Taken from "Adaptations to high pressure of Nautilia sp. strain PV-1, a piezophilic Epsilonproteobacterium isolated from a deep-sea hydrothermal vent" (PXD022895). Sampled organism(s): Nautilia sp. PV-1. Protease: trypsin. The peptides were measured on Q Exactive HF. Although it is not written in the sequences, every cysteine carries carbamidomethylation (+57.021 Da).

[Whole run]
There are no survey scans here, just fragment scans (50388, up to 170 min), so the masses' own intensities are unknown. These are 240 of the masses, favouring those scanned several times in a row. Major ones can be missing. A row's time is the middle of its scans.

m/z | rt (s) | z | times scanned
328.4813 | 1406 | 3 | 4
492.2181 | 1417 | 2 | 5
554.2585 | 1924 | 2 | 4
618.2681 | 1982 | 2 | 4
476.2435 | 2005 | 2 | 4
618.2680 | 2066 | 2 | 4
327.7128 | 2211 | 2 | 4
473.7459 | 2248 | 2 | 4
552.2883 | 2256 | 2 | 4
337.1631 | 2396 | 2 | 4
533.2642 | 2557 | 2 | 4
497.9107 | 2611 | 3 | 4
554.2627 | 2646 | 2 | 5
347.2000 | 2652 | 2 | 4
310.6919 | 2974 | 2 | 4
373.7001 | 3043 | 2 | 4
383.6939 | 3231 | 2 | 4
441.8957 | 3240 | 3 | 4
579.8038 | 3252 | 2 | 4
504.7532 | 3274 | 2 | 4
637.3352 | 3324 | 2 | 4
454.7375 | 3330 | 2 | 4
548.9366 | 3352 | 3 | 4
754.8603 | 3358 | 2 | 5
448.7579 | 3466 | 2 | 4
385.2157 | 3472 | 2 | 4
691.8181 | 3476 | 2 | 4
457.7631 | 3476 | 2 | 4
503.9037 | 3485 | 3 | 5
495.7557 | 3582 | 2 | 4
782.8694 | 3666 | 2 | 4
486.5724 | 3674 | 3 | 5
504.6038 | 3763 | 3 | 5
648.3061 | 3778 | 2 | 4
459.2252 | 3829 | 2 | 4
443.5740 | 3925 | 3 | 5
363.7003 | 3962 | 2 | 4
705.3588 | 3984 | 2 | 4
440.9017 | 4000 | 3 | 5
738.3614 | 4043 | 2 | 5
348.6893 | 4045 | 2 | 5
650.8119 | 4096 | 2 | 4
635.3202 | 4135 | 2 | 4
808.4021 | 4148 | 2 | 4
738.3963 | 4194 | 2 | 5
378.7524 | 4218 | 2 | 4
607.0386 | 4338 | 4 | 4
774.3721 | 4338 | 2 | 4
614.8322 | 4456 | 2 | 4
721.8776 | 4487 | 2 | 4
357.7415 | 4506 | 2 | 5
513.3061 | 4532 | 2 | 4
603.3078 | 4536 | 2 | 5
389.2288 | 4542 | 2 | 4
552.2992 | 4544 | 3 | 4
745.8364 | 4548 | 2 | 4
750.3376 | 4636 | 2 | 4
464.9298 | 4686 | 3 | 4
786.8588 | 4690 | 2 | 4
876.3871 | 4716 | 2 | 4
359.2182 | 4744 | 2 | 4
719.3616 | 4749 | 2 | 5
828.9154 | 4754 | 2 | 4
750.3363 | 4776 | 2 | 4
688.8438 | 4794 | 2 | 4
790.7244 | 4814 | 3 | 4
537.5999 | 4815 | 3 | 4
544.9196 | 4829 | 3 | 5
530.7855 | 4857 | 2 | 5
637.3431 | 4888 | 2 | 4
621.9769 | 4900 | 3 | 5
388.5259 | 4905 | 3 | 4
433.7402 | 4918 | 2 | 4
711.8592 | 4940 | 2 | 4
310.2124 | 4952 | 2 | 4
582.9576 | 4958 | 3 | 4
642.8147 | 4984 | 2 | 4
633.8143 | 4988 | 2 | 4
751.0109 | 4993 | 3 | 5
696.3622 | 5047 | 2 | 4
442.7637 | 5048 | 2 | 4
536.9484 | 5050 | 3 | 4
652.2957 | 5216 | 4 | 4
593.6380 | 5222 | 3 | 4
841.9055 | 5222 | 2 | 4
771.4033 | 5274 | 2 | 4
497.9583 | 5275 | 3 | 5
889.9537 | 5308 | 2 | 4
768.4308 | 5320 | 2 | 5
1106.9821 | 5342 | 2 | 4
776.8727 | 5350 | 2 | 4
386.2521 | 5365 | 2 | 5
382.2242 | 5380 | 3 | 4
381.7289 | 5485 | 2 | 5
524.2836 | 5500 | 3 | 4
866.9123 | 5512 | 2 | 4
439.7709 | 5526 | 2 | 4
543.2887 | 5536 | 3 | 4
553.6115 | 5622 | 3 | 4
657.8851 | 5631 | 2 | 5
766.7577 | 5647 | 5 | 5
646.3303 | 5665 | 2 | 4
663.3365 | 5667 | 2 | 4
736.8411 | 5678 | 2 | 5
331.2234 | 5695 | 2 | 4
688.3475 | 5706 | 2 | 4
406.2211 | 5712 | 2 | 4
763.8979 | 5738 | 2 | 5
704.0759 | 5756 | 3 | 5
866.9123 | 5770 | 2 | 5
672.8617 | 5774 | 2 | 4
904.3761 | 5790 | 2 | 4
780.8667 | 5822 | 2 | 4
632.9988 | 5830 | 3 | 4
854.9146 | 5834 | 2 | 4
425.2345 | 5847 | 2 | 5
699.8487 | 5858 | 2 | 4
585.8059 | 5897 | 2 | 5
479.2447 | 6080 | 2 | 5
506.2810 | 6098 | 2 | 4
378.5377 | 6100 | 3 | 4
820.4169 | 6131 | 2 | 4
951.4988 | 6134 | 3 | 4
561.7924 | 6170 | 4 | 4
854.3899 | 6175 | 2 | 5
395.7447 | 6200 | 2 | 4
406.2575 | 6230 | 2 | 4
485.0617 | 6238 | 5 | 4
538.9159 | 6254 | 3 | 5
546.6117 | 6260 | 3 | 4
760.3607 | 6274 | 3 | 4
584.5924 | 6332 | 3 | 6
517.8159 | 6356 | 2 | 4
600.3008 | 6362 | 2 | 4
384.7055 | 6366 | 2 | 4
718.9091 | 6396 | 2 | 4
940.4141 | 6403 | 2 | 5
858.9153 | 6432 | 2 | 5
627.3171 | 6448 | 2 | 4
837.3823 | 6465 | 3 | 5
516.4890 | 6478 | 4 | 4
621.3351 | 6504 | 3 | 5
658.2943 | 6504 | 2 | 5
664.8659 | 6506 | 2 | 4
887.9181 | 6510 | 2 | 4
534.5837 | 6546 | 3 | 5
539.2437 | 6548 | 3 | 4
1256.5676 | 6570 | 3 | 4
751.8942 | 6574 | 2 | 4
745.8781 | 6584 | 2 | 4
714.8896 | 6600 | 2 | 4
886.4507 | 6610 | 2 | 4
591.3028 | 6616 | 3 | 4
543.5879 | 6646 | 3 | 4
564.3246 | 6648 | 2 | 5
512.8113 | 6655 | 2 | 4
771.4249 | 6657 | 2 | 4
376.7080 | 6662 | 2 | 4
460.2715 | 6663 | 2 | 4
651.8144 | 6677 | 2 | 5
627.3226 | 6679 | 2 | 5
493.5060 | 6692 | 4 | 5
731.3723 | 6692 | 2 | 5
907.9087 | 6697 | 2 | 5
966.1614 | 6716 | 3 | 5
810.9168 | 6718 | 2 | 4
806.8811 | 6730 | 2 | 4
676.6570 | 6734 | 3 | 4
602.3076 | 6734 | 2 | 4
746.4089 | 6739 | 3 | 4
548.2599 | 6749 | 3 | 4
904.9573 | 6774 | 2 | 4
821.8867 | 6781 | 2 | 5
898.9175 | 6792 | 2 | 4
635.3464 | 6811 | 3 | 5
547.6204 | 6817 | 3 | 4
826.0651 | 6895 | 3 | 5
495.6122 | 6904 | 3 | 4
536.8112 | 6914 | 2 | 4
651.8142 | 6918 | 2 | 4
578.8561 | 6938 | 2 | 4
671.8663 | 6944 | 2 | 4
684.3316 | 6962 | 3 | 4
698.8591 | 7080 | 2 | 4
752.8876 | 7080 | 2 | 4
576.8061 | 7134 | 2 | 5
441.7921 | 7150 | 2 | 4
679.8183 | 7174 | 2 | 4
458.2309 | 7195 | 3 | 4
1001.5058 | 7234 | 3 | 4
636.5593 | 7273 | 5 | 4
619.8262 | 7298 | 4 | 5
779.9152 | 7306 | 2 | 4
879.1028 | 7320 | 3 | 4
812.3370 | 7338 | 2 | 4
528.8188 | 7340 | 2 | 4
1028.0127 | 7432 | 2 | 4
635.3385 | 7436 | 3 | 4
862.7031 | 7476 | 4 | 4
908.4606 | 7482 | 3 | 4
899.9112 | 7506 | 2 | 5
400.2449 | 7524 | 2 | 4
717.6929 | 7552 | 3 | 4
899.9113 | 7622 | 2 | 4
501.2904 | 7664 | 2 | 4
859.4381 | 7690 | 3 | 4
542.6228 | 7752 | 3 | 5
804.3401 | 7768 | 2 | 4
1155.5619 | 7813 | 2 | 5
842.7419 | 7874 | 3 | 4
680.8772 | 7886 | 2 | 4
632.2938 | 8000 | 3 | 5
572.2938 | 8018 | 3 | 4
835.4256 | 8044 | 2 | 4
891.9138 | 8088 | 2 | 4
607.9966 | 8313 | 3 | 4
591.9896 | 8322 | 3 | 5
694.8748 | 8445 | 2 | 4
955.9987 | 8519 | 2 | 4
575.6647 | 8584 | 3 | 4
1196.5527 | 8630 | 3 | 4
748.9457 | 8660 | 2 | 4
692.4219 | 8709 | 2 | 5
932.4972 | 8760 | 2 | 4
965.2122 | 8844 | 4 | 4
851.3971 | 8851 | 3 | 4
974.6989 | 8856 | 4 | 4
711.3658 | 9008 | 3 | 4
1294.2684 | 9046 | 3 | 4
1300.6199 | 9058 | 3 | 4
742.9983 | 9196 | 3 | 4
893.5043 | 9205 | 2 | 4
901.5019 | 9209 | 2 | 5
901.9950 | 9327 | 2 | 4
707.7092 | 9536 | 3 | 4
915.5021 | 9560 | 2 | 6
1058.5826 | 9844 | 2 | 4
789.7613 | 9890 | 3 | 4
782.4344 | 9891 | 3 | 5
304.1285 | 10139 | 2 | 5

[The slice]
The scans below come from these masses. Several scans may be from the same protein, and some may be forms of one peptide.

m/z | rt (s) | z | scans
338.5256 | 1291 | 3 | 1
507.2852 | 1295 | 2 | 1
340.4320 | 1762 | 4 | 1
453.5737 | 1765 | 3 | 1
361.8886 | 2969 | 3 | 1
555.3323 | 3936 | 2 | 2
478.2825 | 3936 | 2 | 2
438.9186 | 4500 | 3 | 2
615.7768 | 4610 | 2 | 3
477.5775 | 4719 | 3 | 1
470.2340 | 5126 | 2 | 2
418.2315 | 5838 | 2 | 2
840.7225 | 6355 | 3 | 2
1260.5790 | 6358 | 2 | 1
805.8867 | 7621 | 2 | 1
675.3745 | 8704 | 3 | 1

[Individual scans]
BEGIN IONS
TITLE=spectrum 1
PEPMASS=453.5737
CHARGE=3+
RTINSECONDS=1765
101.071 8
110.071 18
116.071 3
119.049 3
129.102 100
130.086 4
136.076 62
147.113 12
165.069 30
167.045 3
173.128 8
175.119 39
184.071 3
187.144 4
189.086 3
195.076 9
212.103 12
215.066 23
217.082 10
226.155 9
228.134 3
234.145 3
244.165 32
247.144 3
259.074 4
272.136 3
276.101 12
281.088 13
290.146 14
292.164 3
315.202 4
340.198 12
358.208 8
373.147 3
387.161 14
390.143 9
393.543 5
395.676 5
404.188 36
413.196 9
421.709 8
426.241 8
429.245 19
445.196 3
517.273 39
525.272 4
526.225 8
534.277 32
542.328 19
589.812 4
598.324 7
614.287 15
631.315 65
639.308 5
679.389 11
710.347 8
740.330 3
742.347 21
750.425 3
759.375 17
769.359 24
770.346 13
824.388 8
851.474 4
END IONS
Peaks accounted for: y1 +K at 147.113, y2 +P at 244.165, y3 +N at 358.208, y4 +A at 429.245, y5 +I at 542.328, y6 +H at 679.389, y6^2 at 340.198, y7 +A at 750.425, y8 +T at 851.474, y8^2 at 426.241, y10^2 +SE at 534.277, y11^2 +K at 598.324, b2 +YK at 292.164, y1-H2O at 129.102, y1-NH3 at 130.086, y2-H2O at 226.155, y10-H2O^2 at 525.272, y11-NH3^2 at 589.812, Imm-H at 110.071, Imm-Y at 136.076
Candidate peptides:
- YKSETAHIANPK, probability 99%

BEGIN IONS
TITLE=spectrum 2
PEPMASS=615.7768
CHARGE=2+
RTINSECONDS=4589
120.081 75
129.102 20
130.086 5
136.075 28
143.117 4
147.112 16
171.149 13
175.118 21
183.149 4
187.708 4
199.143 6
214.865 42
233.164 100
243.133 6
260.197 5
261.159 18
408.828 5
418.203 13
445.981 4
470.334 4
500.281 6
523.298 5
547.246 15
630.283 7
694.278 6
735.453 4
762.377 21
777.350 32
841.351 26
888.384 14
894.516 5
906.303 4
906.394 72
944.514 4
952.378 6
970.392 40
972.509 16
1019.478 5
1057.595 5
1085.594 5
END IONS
Peaks accounted for: y1 +R at 175.118, y3 +NE at 418.203, y4 +E at 547.246, y5 +M(+15.99) at 694.278, y6 +F at 841.351, y7 +E at 970.392, b2 +FI at 261.159, y5-CH4SO at 630.283, y6-CH4SO at 777.350, y7-CH4SO at 906.394, y7-H2O at 952.378, y8-CH4SO at 1019.478, a2 at 233.164, internal IE at 243.133, Imm-F at 120.081
Candidate peptides:
- FIEFM(+15.99)ENER, probability 99%

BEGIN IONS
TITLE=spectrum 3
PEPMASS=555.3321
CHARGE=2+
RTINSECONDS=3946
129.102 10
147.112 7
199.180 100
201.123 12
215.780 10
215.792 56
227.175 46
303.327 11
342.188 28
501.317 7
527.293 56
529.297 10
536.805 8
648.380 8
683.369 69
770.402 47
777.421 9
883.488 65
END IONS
Peaks accounted for: y1 +K at 147.112, y5 at 529.297, y7 +PG at 683.369, y7^2 at 342.188, y8 +S at 770.402, y9 +I at 883.488, b2 +II at 227.175, y1-H2O at 129.102, a2 at 199.180, internal IS at 201.123
Candidate peptides:
- IIISPGPSTPK, probability 99%

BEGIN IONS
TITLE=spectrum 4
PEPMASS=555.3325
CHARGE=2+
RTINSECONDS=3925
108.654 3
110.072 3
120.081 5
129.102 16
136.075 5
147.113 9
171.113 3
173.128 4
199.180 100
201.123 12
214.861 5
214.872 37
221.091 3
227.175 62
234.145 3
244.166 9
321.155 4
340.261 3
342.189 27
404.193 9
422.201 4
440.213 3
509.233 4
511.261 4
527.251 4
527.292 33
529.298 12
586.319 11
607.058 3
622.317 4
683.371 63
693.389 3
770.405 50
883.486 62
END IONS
The same precursor as scan 3 and at about the same time. Recurring here: scan 3's b2, y1, y5, y7, y7^2, y8 and y9.
Peaks accounted for: y1 +K at 147.113, y2 +P at 244.166, y5 +PST at 529.298, y6 +G at 586.319, y7 +P at 683.371, y7^2 at 342.189, y8 +S at 770.405, y9 +I at 883.486, b2 +II at 227.175, b3 +I at 340.261, y1-H2O at 129.102, a2 at 199.180, internal IS-CO at 173.128, internal IS at 201.123, internal PGPST at 440.213
Candidate peptides:
- IIISPGPSTPK, probability 99%

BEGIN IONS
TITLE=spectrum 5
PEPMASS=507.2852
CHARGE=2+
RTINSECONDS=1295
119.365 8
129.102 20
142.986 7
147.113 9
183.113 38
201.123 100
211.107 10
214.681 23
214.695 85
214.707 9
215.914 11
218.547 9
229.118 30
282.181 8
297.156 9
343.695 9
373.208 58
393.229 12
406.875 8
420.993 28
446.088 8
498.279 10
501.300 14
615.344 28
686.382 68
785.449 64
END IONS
Peaks accounted for: y1 +K at 147.113, y3 +PE at 373.208, y4 +K at 501.300, y5 +N at 615.344, y6 +A at 686.382, y6^2 at 343.695, y7 +V at 785.449, y7^2 at 393.229, b2 +EV at 229.118, y1-H2O at 129.102, b2-H2O at 211.107, a2 at 201.123, precursor-H2O^2 at 498.279
Candidate peptides:
- EVVANKPEK, probability 99%

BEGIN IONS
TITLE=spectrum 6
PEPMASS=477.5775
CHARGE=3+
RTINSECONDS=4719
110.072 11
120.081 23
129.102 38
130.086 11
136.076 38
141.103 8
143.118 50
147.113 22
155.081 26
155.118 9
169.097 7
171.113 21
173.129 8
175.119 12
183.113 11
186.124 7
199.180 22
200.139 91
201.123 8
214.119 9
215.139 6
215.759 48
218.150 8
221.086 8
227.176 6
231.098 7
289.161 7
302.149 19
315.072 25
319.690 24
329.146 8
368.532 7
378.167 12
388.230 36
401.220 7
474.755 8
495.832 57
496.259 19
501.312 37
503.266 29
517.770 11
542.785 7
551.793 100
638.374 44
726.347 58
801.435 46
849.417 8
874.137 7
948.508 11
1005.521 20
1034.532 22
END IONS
Peaks accounted for: y1 +R at 175.119, y2 +N at 289.161, y3 +V at 388.230, y4 +I at 501.312, y5 +H at 638.374, y5^2 at 319.690, y6 +Y at 801.435, y6^2 at 401.220, y7 +F at 948.508, y7^2 at 474.755, y8 +G at 1005.521, y8^2 at 503.266, y9^2 +P at 551.793, b2 +VN at 214.119, b3 +D at 329.146, a2 at 186.124, internal PG at 155.081, internal PGF at 302.149, Imm-H at 110.072, Imm-F at 120.081, Imm-Y at 136.076
Candidate peptides:
- VNDPGFYHIVNR, probability 99%

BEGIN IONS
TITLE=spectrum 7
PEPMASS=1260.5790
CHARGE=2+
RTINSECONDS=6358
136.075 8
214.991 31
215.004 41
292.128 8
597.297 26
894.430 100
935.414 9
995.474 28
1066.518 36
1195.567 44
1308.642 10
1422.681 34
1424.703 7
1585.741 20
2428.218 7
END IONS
Peaks accounted for: y5 at 597.297, y8 +PAE at 894.430, y9 +T at 995.474, y10 +A at 1066.518, y11 +E at 1195.567, y12 +L at 1308.642, y13 +N at 1422.681, y14 +Y at 1585.741, b2 +YQ at 292.128, b8 at 935.414, Imm-Y at 136.075
Candidate peptides:
- YQEETGNLYNLEATPAEGTTYR, probability 90%

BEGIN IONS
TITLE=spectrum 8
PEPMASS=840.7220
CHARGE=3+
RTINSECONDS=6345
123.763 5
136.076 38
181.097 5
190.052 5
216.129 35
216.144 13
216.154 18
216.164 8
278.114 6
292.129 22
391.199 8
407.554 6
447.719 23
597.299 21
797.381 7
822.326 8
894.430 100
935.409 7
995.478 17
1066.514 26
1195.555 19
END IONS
The same neutral mass as scan 7, in a different charge state and at about the same time. Recurring here: scan 7's b2, b8, y5, y8, y9, y10 and y11.
Peaks accounted for: y5 at 597.299, y7 +AE at 797.381, y8 +P at 894.430, y8^2 at 447.719, y9 +T at 995.478, y10 +A at 1066.514, y11 +E at 1195.555, b2 +YQ at 292.129, b7 at 822.326, b8 +L at 935.409, internal YN at 278.114, internal NLY at 391.199, Imm-Y at 136.076
Candidate peptides:
- YQEETGNLYNLEATPAEGTTYR, probability 90%

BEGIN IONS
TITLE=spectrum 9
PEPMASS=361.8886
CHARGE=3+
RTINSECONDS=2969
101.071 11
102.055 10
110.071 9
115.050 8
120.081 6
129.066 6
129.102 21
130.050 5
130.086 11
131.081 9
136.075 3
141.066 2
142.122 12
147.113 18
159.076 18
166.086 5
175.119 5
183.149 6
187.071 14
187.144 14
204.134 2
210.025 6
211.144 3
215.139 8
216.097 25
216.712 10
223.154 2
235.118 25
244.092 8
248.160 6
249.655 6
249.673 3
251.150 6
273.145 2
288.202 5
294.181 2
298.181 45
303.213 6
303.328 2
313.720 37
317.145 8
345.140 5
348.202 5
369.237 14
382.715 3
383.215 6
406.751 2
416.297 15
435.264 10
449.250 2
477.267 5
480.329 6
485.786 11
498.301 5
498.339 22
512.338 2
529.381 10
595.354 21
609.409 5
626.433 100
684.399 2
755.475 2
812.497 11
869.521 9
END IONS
Peaks accounted for: y1 +K at 147.113, y2 +R at 303.213, y3 +L at 416.297, y4 +L at 529.381, y5 +P at 626.433, y5^2 at 313.720, y6 +E at 755.475, y7 +G at 812.497, y7^2 at 406.751, y8 +G at 869.521, y8^2 at 435.264, y9^2 +T at 485.786, b2 +LT at 215.139, y1-H2O at 129.102, y1-NH3 at 130.086, y5-NH3 at 609.409, y6-H2O^2 at 369.237, a2 at 187.144, internal GG at 115.050, internal TG-CO at 131.081, internal TG-H2O at 141.066, internal TG at 159.076, internal PL-CO at 183.149, internal GE at 187.071, internal PL at 211.144, internal TGG at 216.097, internal GGE at 244.092, internal TGGE at 345.140, internal PLLR at 480.329, Imm-E at 102.055
Candidate peptides:
- LTGGEPLLRK, probability 99%

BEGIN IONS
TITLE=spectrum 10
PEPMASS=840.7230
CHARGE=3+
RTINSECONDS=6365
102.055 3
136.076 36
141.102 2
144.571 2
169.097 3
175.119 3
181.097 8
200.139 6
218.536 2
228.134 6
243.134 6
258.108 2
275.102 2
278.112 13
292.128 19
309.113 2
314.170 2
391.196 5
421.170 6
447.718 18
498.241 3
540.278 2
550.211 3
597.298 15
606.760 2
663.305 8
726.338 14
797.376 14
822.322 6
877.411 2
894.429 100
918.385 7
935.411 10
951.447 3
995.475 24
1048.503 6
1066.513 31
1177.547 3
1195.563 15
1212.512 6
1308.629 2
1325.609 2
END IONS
The same precursor as scan 8 and at about the same time. Recurring here: scan 8's b8, y5, y7, y8, y8^2, y9, y10 and y11.
Peaks accounted for: y1 +R at 175.119, y4 +TTY at 540.278, y5 +G at 597.298, y6 +E at 726.338, y7 +A at 797.376, y8 +P at 894.429, y8^2 at 447.718, y9 +T at 995.475, y9^2 at 498.241, y10 +A at 1066.513, y11 +E at 1195.563, y12 +L at 1308.629, b2 +YQ at 292.128, b3 +E at 421.170, b4 +E at 550.211, b7 +TGN at 822.322, b8 +L at 935.411, b10 +YN at 1212.512, y10-H2O at 1048.503, y11-H2O at 1177.547, b2-NH3 at 275.102, b8-NH3 at 918.385, internal PA-CO at 141.102, internal PA at 169.097, internal NL-CO at 200.139, internal NL at 228.134, internal LE at 243.134, internal QE at 258.108, internal YN at 278.112, internal LEA at 314.170, internal NLY at 391.196, Imm-E at 102.055, Imm-Y at 136.076
Candidate peptides:
- YQEETGNLYNLEATPAEGTTYR, probability 99%

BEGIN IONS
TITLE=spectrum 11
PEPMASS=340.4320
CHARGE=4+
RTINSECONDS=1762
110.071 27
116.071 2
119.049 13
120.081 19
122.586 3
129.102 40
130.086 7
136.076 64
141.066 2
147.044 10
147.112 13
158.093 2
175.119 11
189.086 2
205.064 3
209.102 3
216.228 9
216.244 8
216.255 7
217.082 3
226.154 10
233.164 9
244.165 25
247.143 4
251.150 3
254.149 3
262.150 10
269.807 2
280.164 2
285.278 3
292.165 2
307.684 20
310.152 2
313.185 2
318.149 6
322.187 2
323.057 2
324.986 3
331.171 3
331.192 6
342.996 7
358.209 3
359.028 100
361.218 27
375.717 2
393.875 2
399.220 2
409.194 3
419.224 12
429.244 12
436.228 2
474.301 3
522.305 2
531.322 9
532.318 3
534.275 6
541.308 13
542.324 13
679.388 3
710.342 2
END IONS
Same neutral mass as scan 1, in a different charge state and at about the same time. Recurring here: that scan's b2, y1, y2, y3, y4, y5, y6 and y10^2.
Peaks accounted for: y1 +K at 147.112, y2 +P at 244.165, y2^2 at 122.586, y3 +N at 358.209, y4 +A at 429.244, y5 +I at 542.324, y6 +H at 679.388, y7^2 +A at 375.717, y10^2 +SET at 534.275, y11^3 +K at 399.220, b2 +YK at 292.165, b7^2 at 409.194, y1-H2O at 129.102, y1-NH3 at 130.086, y2-H2O at 226.154, internal TAH at 310.152, internal AHI at 322.187, internal HIAN at 436.228, Imm-H at 110.071, Imm-Y at 136.076
Candidate peptides:
- YKSETAHIANPK, probability 99%

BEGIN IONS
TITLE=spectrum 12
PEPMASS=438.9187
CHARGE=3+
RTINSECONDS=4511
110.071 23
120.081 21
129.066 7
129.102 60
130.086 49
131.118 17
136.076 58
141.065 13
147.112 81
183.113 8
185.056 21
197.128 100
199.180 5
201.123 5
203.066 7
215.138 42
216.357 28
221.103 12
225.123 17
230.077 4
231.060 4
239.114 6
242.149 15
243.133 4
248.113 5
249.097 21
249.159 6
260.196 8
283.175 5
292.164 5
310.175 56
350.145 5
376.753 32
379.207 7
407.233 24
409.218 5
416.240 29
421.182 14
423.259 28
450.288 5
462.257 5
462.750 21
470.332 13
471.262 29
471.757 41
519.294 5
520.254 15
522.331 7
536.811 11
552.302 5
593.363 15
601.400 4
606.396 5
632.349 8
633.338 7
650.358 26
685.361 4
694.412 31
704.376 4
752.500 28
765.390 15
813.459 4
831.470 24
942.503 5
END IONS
Peaks accounted for: y1 +K at 147.112, y2 +Y at 310.175, y3 +L at 423.259, y4 +V at 522.331, y5 +A at 593.363, y6 +T at 694.412, y7 +H at 831.470, y7^2 at 416.240, y9^2 +LQ at 536.811, b2 +EL at 243.133, y1-H2O at 129.102, y1-NH3 at 130.086, y2-H2O at 292.164, y7-H2O at 813.459, y7-H2O^2 at 407.233, y8-NH3 at 942.503, y8-H2O^2 at 471.262, y8-NH3^2 at 471.757, b2-H2O at 225.123, b6-H2O at 704.376, a2 at 215.138, internal HT-H2O at 221.103, internal HT at 239.114, internal LQ at 242.149, internal LQH at 379.207, internal HTAV at 409.218, Imm-H at 110.071, Imm-Y at 136.076
Candidate peptides:
- ELLQHTAVLYK, probability 99%

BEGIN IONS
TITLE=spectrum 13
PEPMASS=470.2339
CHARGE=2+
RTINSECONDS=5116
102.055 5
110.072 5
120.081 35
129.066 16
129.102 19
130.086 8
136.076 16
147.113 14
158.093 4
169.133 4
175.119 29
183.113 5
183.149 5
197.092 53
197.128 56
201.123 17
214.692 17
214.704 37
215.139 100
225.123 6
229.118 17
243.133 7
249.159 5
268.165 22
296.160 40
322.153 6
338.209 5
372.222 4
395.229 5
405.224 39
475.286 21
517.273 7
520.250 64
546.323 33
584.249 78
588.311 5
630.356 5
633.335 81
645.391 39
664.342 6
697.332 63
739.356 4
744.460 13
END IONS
Peaks accounted for: y1 +R at 175.119, y2 +M(+15.99) at 322.153, y4 +DF at 584.249, y5 +L at 697.332, b2 +EI at 243.133, y1-NH3 at 158.093, y3-CH4SO at 405.224, y4-CH4SO at 520.250, y5-CH4SO at 633.335, b2-H2O at 225.123, b3-H2O at 338.209, a1 at 102.055, a2 at 215.139, Imm-F at 120.081
Candidate peptides:
- EILDFM(+15.99)R, probability 60%
- anything else, probability 40%

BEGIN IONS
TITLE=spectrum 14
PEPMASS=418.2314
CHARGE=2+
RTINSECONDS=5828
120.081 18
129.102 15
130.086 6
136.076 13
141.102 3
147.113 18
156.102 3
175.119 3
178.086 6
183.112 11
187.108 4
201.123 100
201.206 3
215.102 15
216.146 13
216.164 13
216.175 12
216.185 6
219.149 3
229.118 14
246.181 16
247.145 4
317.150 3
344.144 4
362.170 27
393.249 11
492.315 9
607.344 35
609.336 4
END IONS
Peaks accounted for: y1 +K at 147.113, y2 +V at 246.181, y3 +F at 393.249, y4 +V at 492.315, y5 +D at 607.344, b2 +DL at 229.118, b3 +D at 344.144, y1-H2O at 129.102, y1-NH3 at 130.086, a2 at 201.123, internal DV-CO at 187.108, internal DV at 215.102, internal VF-CO at 219.149, internal VF at 247.145, internal DVF at 362.170, Imm-F at 120.081
Candidate peptides:
- DLDVFVK, probability 99%

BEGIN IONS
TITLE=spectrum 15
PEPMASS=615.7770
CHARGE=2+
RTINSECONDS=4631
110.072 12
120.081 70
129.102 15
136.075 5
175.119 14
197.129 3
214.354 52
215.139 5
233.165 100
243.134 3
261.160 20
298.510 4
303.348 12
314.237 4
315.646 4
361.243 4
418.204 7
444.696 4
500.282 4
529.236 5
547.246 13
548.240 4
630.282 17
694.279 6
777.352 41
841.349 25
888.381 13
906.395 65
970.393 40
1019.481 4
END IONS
Same precursor as scan 2. Shared peaks include that scan's b2, y1, y3, y4, y5, y6 and y7.
Peaks accounted for: y1 +R at 175.119, y3 +NE at 418.204, y4 +E at 547.246, y5 +M(+15.99) at 694.279, y6 +F at 841.349, y7 +E at 970.393, b2 +FI at 261.160, y4-H2O at 529.236, y5-CH4SO at 630.282, y6-CH4SO at 777.352, y7-CH4SO at 906.395, y8-CH4SO at 1019.481, a2 at 233.165, internal IE-CO at 215.139, internal IE at 243.134, Imm-F at 120.081
Candidate peptides:
- FIEFM(+15.99)ENER, probability 99%

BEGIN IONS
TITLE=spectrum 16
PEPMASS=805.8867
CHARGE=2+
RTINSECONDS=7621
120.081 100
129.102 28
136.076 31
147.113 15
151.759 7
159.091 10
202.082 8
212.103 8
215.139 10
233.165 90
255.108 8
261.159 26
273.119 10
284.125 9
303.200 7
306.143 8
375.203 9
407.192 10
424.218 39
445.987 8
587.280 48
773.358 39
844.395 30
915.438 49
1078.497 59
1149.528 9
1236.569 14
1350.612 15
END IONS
Peaks accounted for: y1 +K at 147.113, y3 +NY at 424.218, y4 +Y at 587.280, y5 +W at 773.358, y6 +A at 844.395, y7 +A at 915.438, y8 +Y at 1078.497, y9 +A at 1149.528, y10 +S at 1236.569, y11 +N at 1350.612, b2 +FL at 261.159, b3 +N at 375.203, y1-H2O at 129.102, y3-NH3 at 407.192, a2 at 233.165, internal NS at 202.082, internal NSA-H2O at 255.108, internal NSA at 273.119, internal AYA at 306.143, Imm-F at 120.081, Imm-Y at 136.076, Imm-W at 159.091
Candidate peptides:
- FLNSAYAAWYNYK, probability 99%

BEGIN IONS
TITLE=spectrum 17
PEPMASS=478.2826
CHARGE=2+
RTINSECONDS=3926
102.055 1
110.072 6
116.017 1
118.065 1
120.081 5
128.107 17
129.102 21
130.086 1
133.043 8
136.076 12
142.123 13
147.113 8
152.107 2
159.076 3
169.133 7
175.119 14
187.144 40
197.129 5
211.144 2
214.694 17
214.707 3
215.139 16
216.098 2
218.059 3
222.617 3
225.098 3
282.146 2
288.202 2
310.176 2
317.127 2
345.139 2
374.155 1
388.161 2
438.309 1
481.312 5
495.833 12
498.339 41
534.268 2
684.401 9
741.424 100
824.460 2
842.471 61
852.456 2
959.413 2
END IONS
Against scan 9, the neutral mass is about 128.09 Da lighter. Shared peaks include that scan's b2. Shifted by that mass: scan 9's y2 to 175.119 (y1 here), y3 to 288.202 (y2 here), y5 to 498.339 (y4 here), y7 to 684.401 (y6 here), y8 to 741.424 (y7 here).
Peaks accounted for: y1 +R at 175.119, y2 +L at 288.202, y4 +PL at 498.339, y6 +GE at 684.401, y7 +G at 741.424, y8 +T at 842.471, b2 +LT at 215.139, y4-NH3 at 481.312, y8-H2O at 824.460, b2-H2O at 197.129, a2 at 187.144, internal TG at 159.076, internal PL at 211.144, internal TGG at 216.098, internal TGGE at 345.139, Imm-E at 102.055
Candidate peptides:
- LTGGEPLLR, probability 99%

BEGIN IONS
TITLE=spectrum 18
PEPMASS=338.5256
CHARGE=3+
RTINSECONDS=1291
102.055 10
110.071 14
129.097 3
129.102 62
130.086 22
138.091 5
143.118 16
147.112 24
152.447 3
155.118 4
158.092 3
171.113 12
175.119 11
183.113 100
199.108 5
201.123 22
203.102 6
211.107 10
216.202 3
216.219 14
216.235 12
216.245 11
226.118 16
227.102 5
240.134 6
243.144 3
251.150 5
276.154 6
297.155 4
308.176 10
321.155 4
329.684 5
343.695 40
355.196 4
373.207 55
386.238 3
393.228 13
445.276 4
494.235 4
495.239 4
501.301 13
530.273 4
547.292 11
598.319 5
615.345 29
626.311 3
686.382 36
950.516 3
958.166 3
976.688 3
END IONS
The same neutral mass as scan 5, in a different charge state and at about the same time. The peaks in common include scan 5's y1, y3, y4, y5, y6, y6^2 and y7^2.
Peaks accounted for: y1 +K at 147.112, y2 +E at 276.154, y3 +P at 373.207, y4 +K at 501.301, y5 +N at 615.345, y5^2 at 308.176, y6 +A at 686.382, y6^2 at 343.695, y7^2 +V at 393.228, y1-H2O at 129.102, y1-NH3 at 130.086, y3-H2O at 355.196, y5-NH3 at 598.319, b2-H2O at 211.107, a1 at 102.055, a2 at 201.123, internal VA-CO at 143.118, internal VA at 171.113, internal PE-CO at 199.108, internal PE at 227.102, internal NK at 243.144
Candidate peptides:
- EVVANKPEK, probability 99%

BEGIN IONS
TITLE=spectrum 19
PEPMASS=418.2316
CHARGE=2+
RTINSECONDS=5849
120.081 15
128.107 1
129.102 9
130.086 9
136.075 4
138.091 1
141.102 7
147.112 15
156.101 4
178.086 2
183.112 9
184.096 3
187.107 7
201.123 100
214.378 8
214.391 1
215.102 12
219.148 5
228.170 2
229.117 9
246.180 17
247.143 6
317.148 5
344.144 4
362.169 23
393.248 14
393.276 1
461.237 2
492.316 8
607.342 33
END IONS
The same precursor as scan 14 and at about the same time. Recurring here: scan 14's b2, b3, y1, y2, y3, y4 and y5.
Peaks accounted for: y1 +K at 147.112, y2 +V at 246.180, y3 +F at 393.248, y4 +V at 492.316, y5 +D at 607.342, b2 +DL at 229.117, b3 +D at 344.144, y1-H2O at 129.102, y1-NH3 at 130.086, y2-H2O at 228.170, a2 at 201.123, internal DV-CO at 187.107, internal DV at 215.102, internal VF-CO at 219.148, internal VF at 247.143, internal DVF at 362.169, internal DVFV at 461.237, Imm-F at 120.081
Candidate peptides:
- DLDVFVK, probability 99%

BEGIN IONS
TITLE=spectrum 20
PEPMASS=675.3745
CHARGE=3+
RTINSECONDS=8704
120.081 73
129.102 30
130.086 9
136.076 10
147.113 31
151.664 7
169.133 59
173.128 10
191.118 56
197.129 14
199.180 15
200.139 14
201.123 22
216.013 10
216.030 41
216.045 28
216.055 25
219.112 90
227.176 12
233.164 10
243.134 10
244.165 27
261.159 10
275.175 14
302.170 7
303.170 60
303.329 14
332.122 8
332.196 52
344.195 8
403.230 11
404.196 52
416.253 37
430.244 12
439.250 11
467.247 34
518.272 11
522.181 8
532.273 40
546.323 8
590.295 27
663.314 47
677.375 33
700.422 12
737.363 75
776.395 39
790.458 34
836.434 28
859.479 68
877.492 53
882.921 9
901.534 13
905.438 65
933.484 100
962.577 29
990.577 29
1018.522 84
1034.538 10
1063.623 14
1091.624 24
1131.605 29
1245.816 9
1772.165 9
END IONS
Peaks accounted for: y1 +K at 147.113, y2 +P at 244.165, y3 +C at 404.196, y5 +SV at 590.295, y6 +F at 737.363, y7 +V at 836.434, y8 +P at 933.484, y8^2 at 467.247, y9 +T at 1034.538, b5 at 677.375, b6 +I at 790.458, b7 +S at 877.492, b7^2 at 439.250, b8 +I at 990.577, b9 +T at 1091.624, y1-H2O at 129.102, y1-NH3 at 130.086, b7-H2O at 859.479, b7-H2O^2 at 430.244, a8 at 962.577, a9 at 1063.623, internal PV-CO at 169.133, internal IS-CO at 173.128, internal PV at 197.129, internal IS at 201.123, internal SIT at 302.170, internal PVF at 344.195, Imm-F at 120.081, Imm-Y at 136.076
Candidate peptides:
- FRLPYISITPVFSVCPK, probability 99%

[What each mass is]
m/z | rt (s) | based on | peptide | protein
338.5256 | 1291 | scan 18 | EVVANKPEK | moaA
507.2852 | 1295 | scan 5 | EVVANKPEK | moaA
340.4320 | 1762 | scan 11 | YKSETAHIANPK | Diguanylate cyclase (B9L6X2)
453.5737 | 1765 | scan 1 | YKSETAHIANPK | Diguanylate cyclase (B9L6X2)
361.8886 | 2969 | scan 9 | LTGGEPLLRK | moaA
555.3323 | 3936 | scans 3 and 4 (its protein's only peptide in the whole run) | IIISPGPSTPK | Para-aminobenzoate/anthranilate synthase glutamine amidotransferasecomponent II (B9L914) (rests on one peptide)
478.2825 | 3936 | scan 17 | LTGGEPLLR | moaA
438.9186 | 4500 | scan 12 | ELLQHTAVLYK | Diguanylate cyclase (B9L6X2)
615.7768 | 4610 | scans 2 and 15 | FIEFM(+15.99)ENER | moaA
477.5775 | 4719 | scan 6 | VNDPGFYHIVNR | Transposase IS200-like domain-containing protein (B9L8A5)
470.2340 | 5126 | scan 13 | EILDFM(+15.99)R (uncertain) | nrdD, if the peptide is right
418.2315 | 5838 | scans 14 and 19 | DLDVFVK | moaA
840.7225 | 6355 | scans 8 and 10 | YQEETGNLYNLEATPAEGTTYR | nrdD
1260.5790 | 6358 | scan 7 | YQEETGNLYNLEATPAEGTTYR | nrdD
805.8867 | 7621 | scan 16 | FLNSAYAAWYNYK | Transposase IS200-like domain-containing protein (B9L8A5)
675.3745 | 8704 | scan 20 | FRLPYISITPVFSVCPK | nrdD

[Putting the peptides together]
- Scans 1, 11 and 12: 2 peptides of Diguanylate cyclase (NAMH_1730, B9L6X2, Nautilia profundicola). These scans cover residues 99-109 and 121-132 of its 338 residues.
- Scans 2, 5, 9, 14, 15, 17, 18 and 19: 5 peptides of GTP 3',8-cyclase (moaA, B9L851, Nautilia profundicola). These scans cover residues 65-81, 185-193 and 292-300 of its 318 residues.
- Scans 6 and 16: 2 peptides of Transposase IS200-like domain-containing protein (NAMH_0445, B9L8A5, Nautilia profundicola). These scans cover residues 7-18 and 77-89 of its 248 residues.
- Scans 7, 8, 10 and 20: 2 peptides of Anaerobic ribonucleoside-triphosphate reductase (nrdD, B9L713, Nautilia profundicola). These scans cover residues 553-574 and 656-672 of its 703 residues. Scan 13 may belong here too.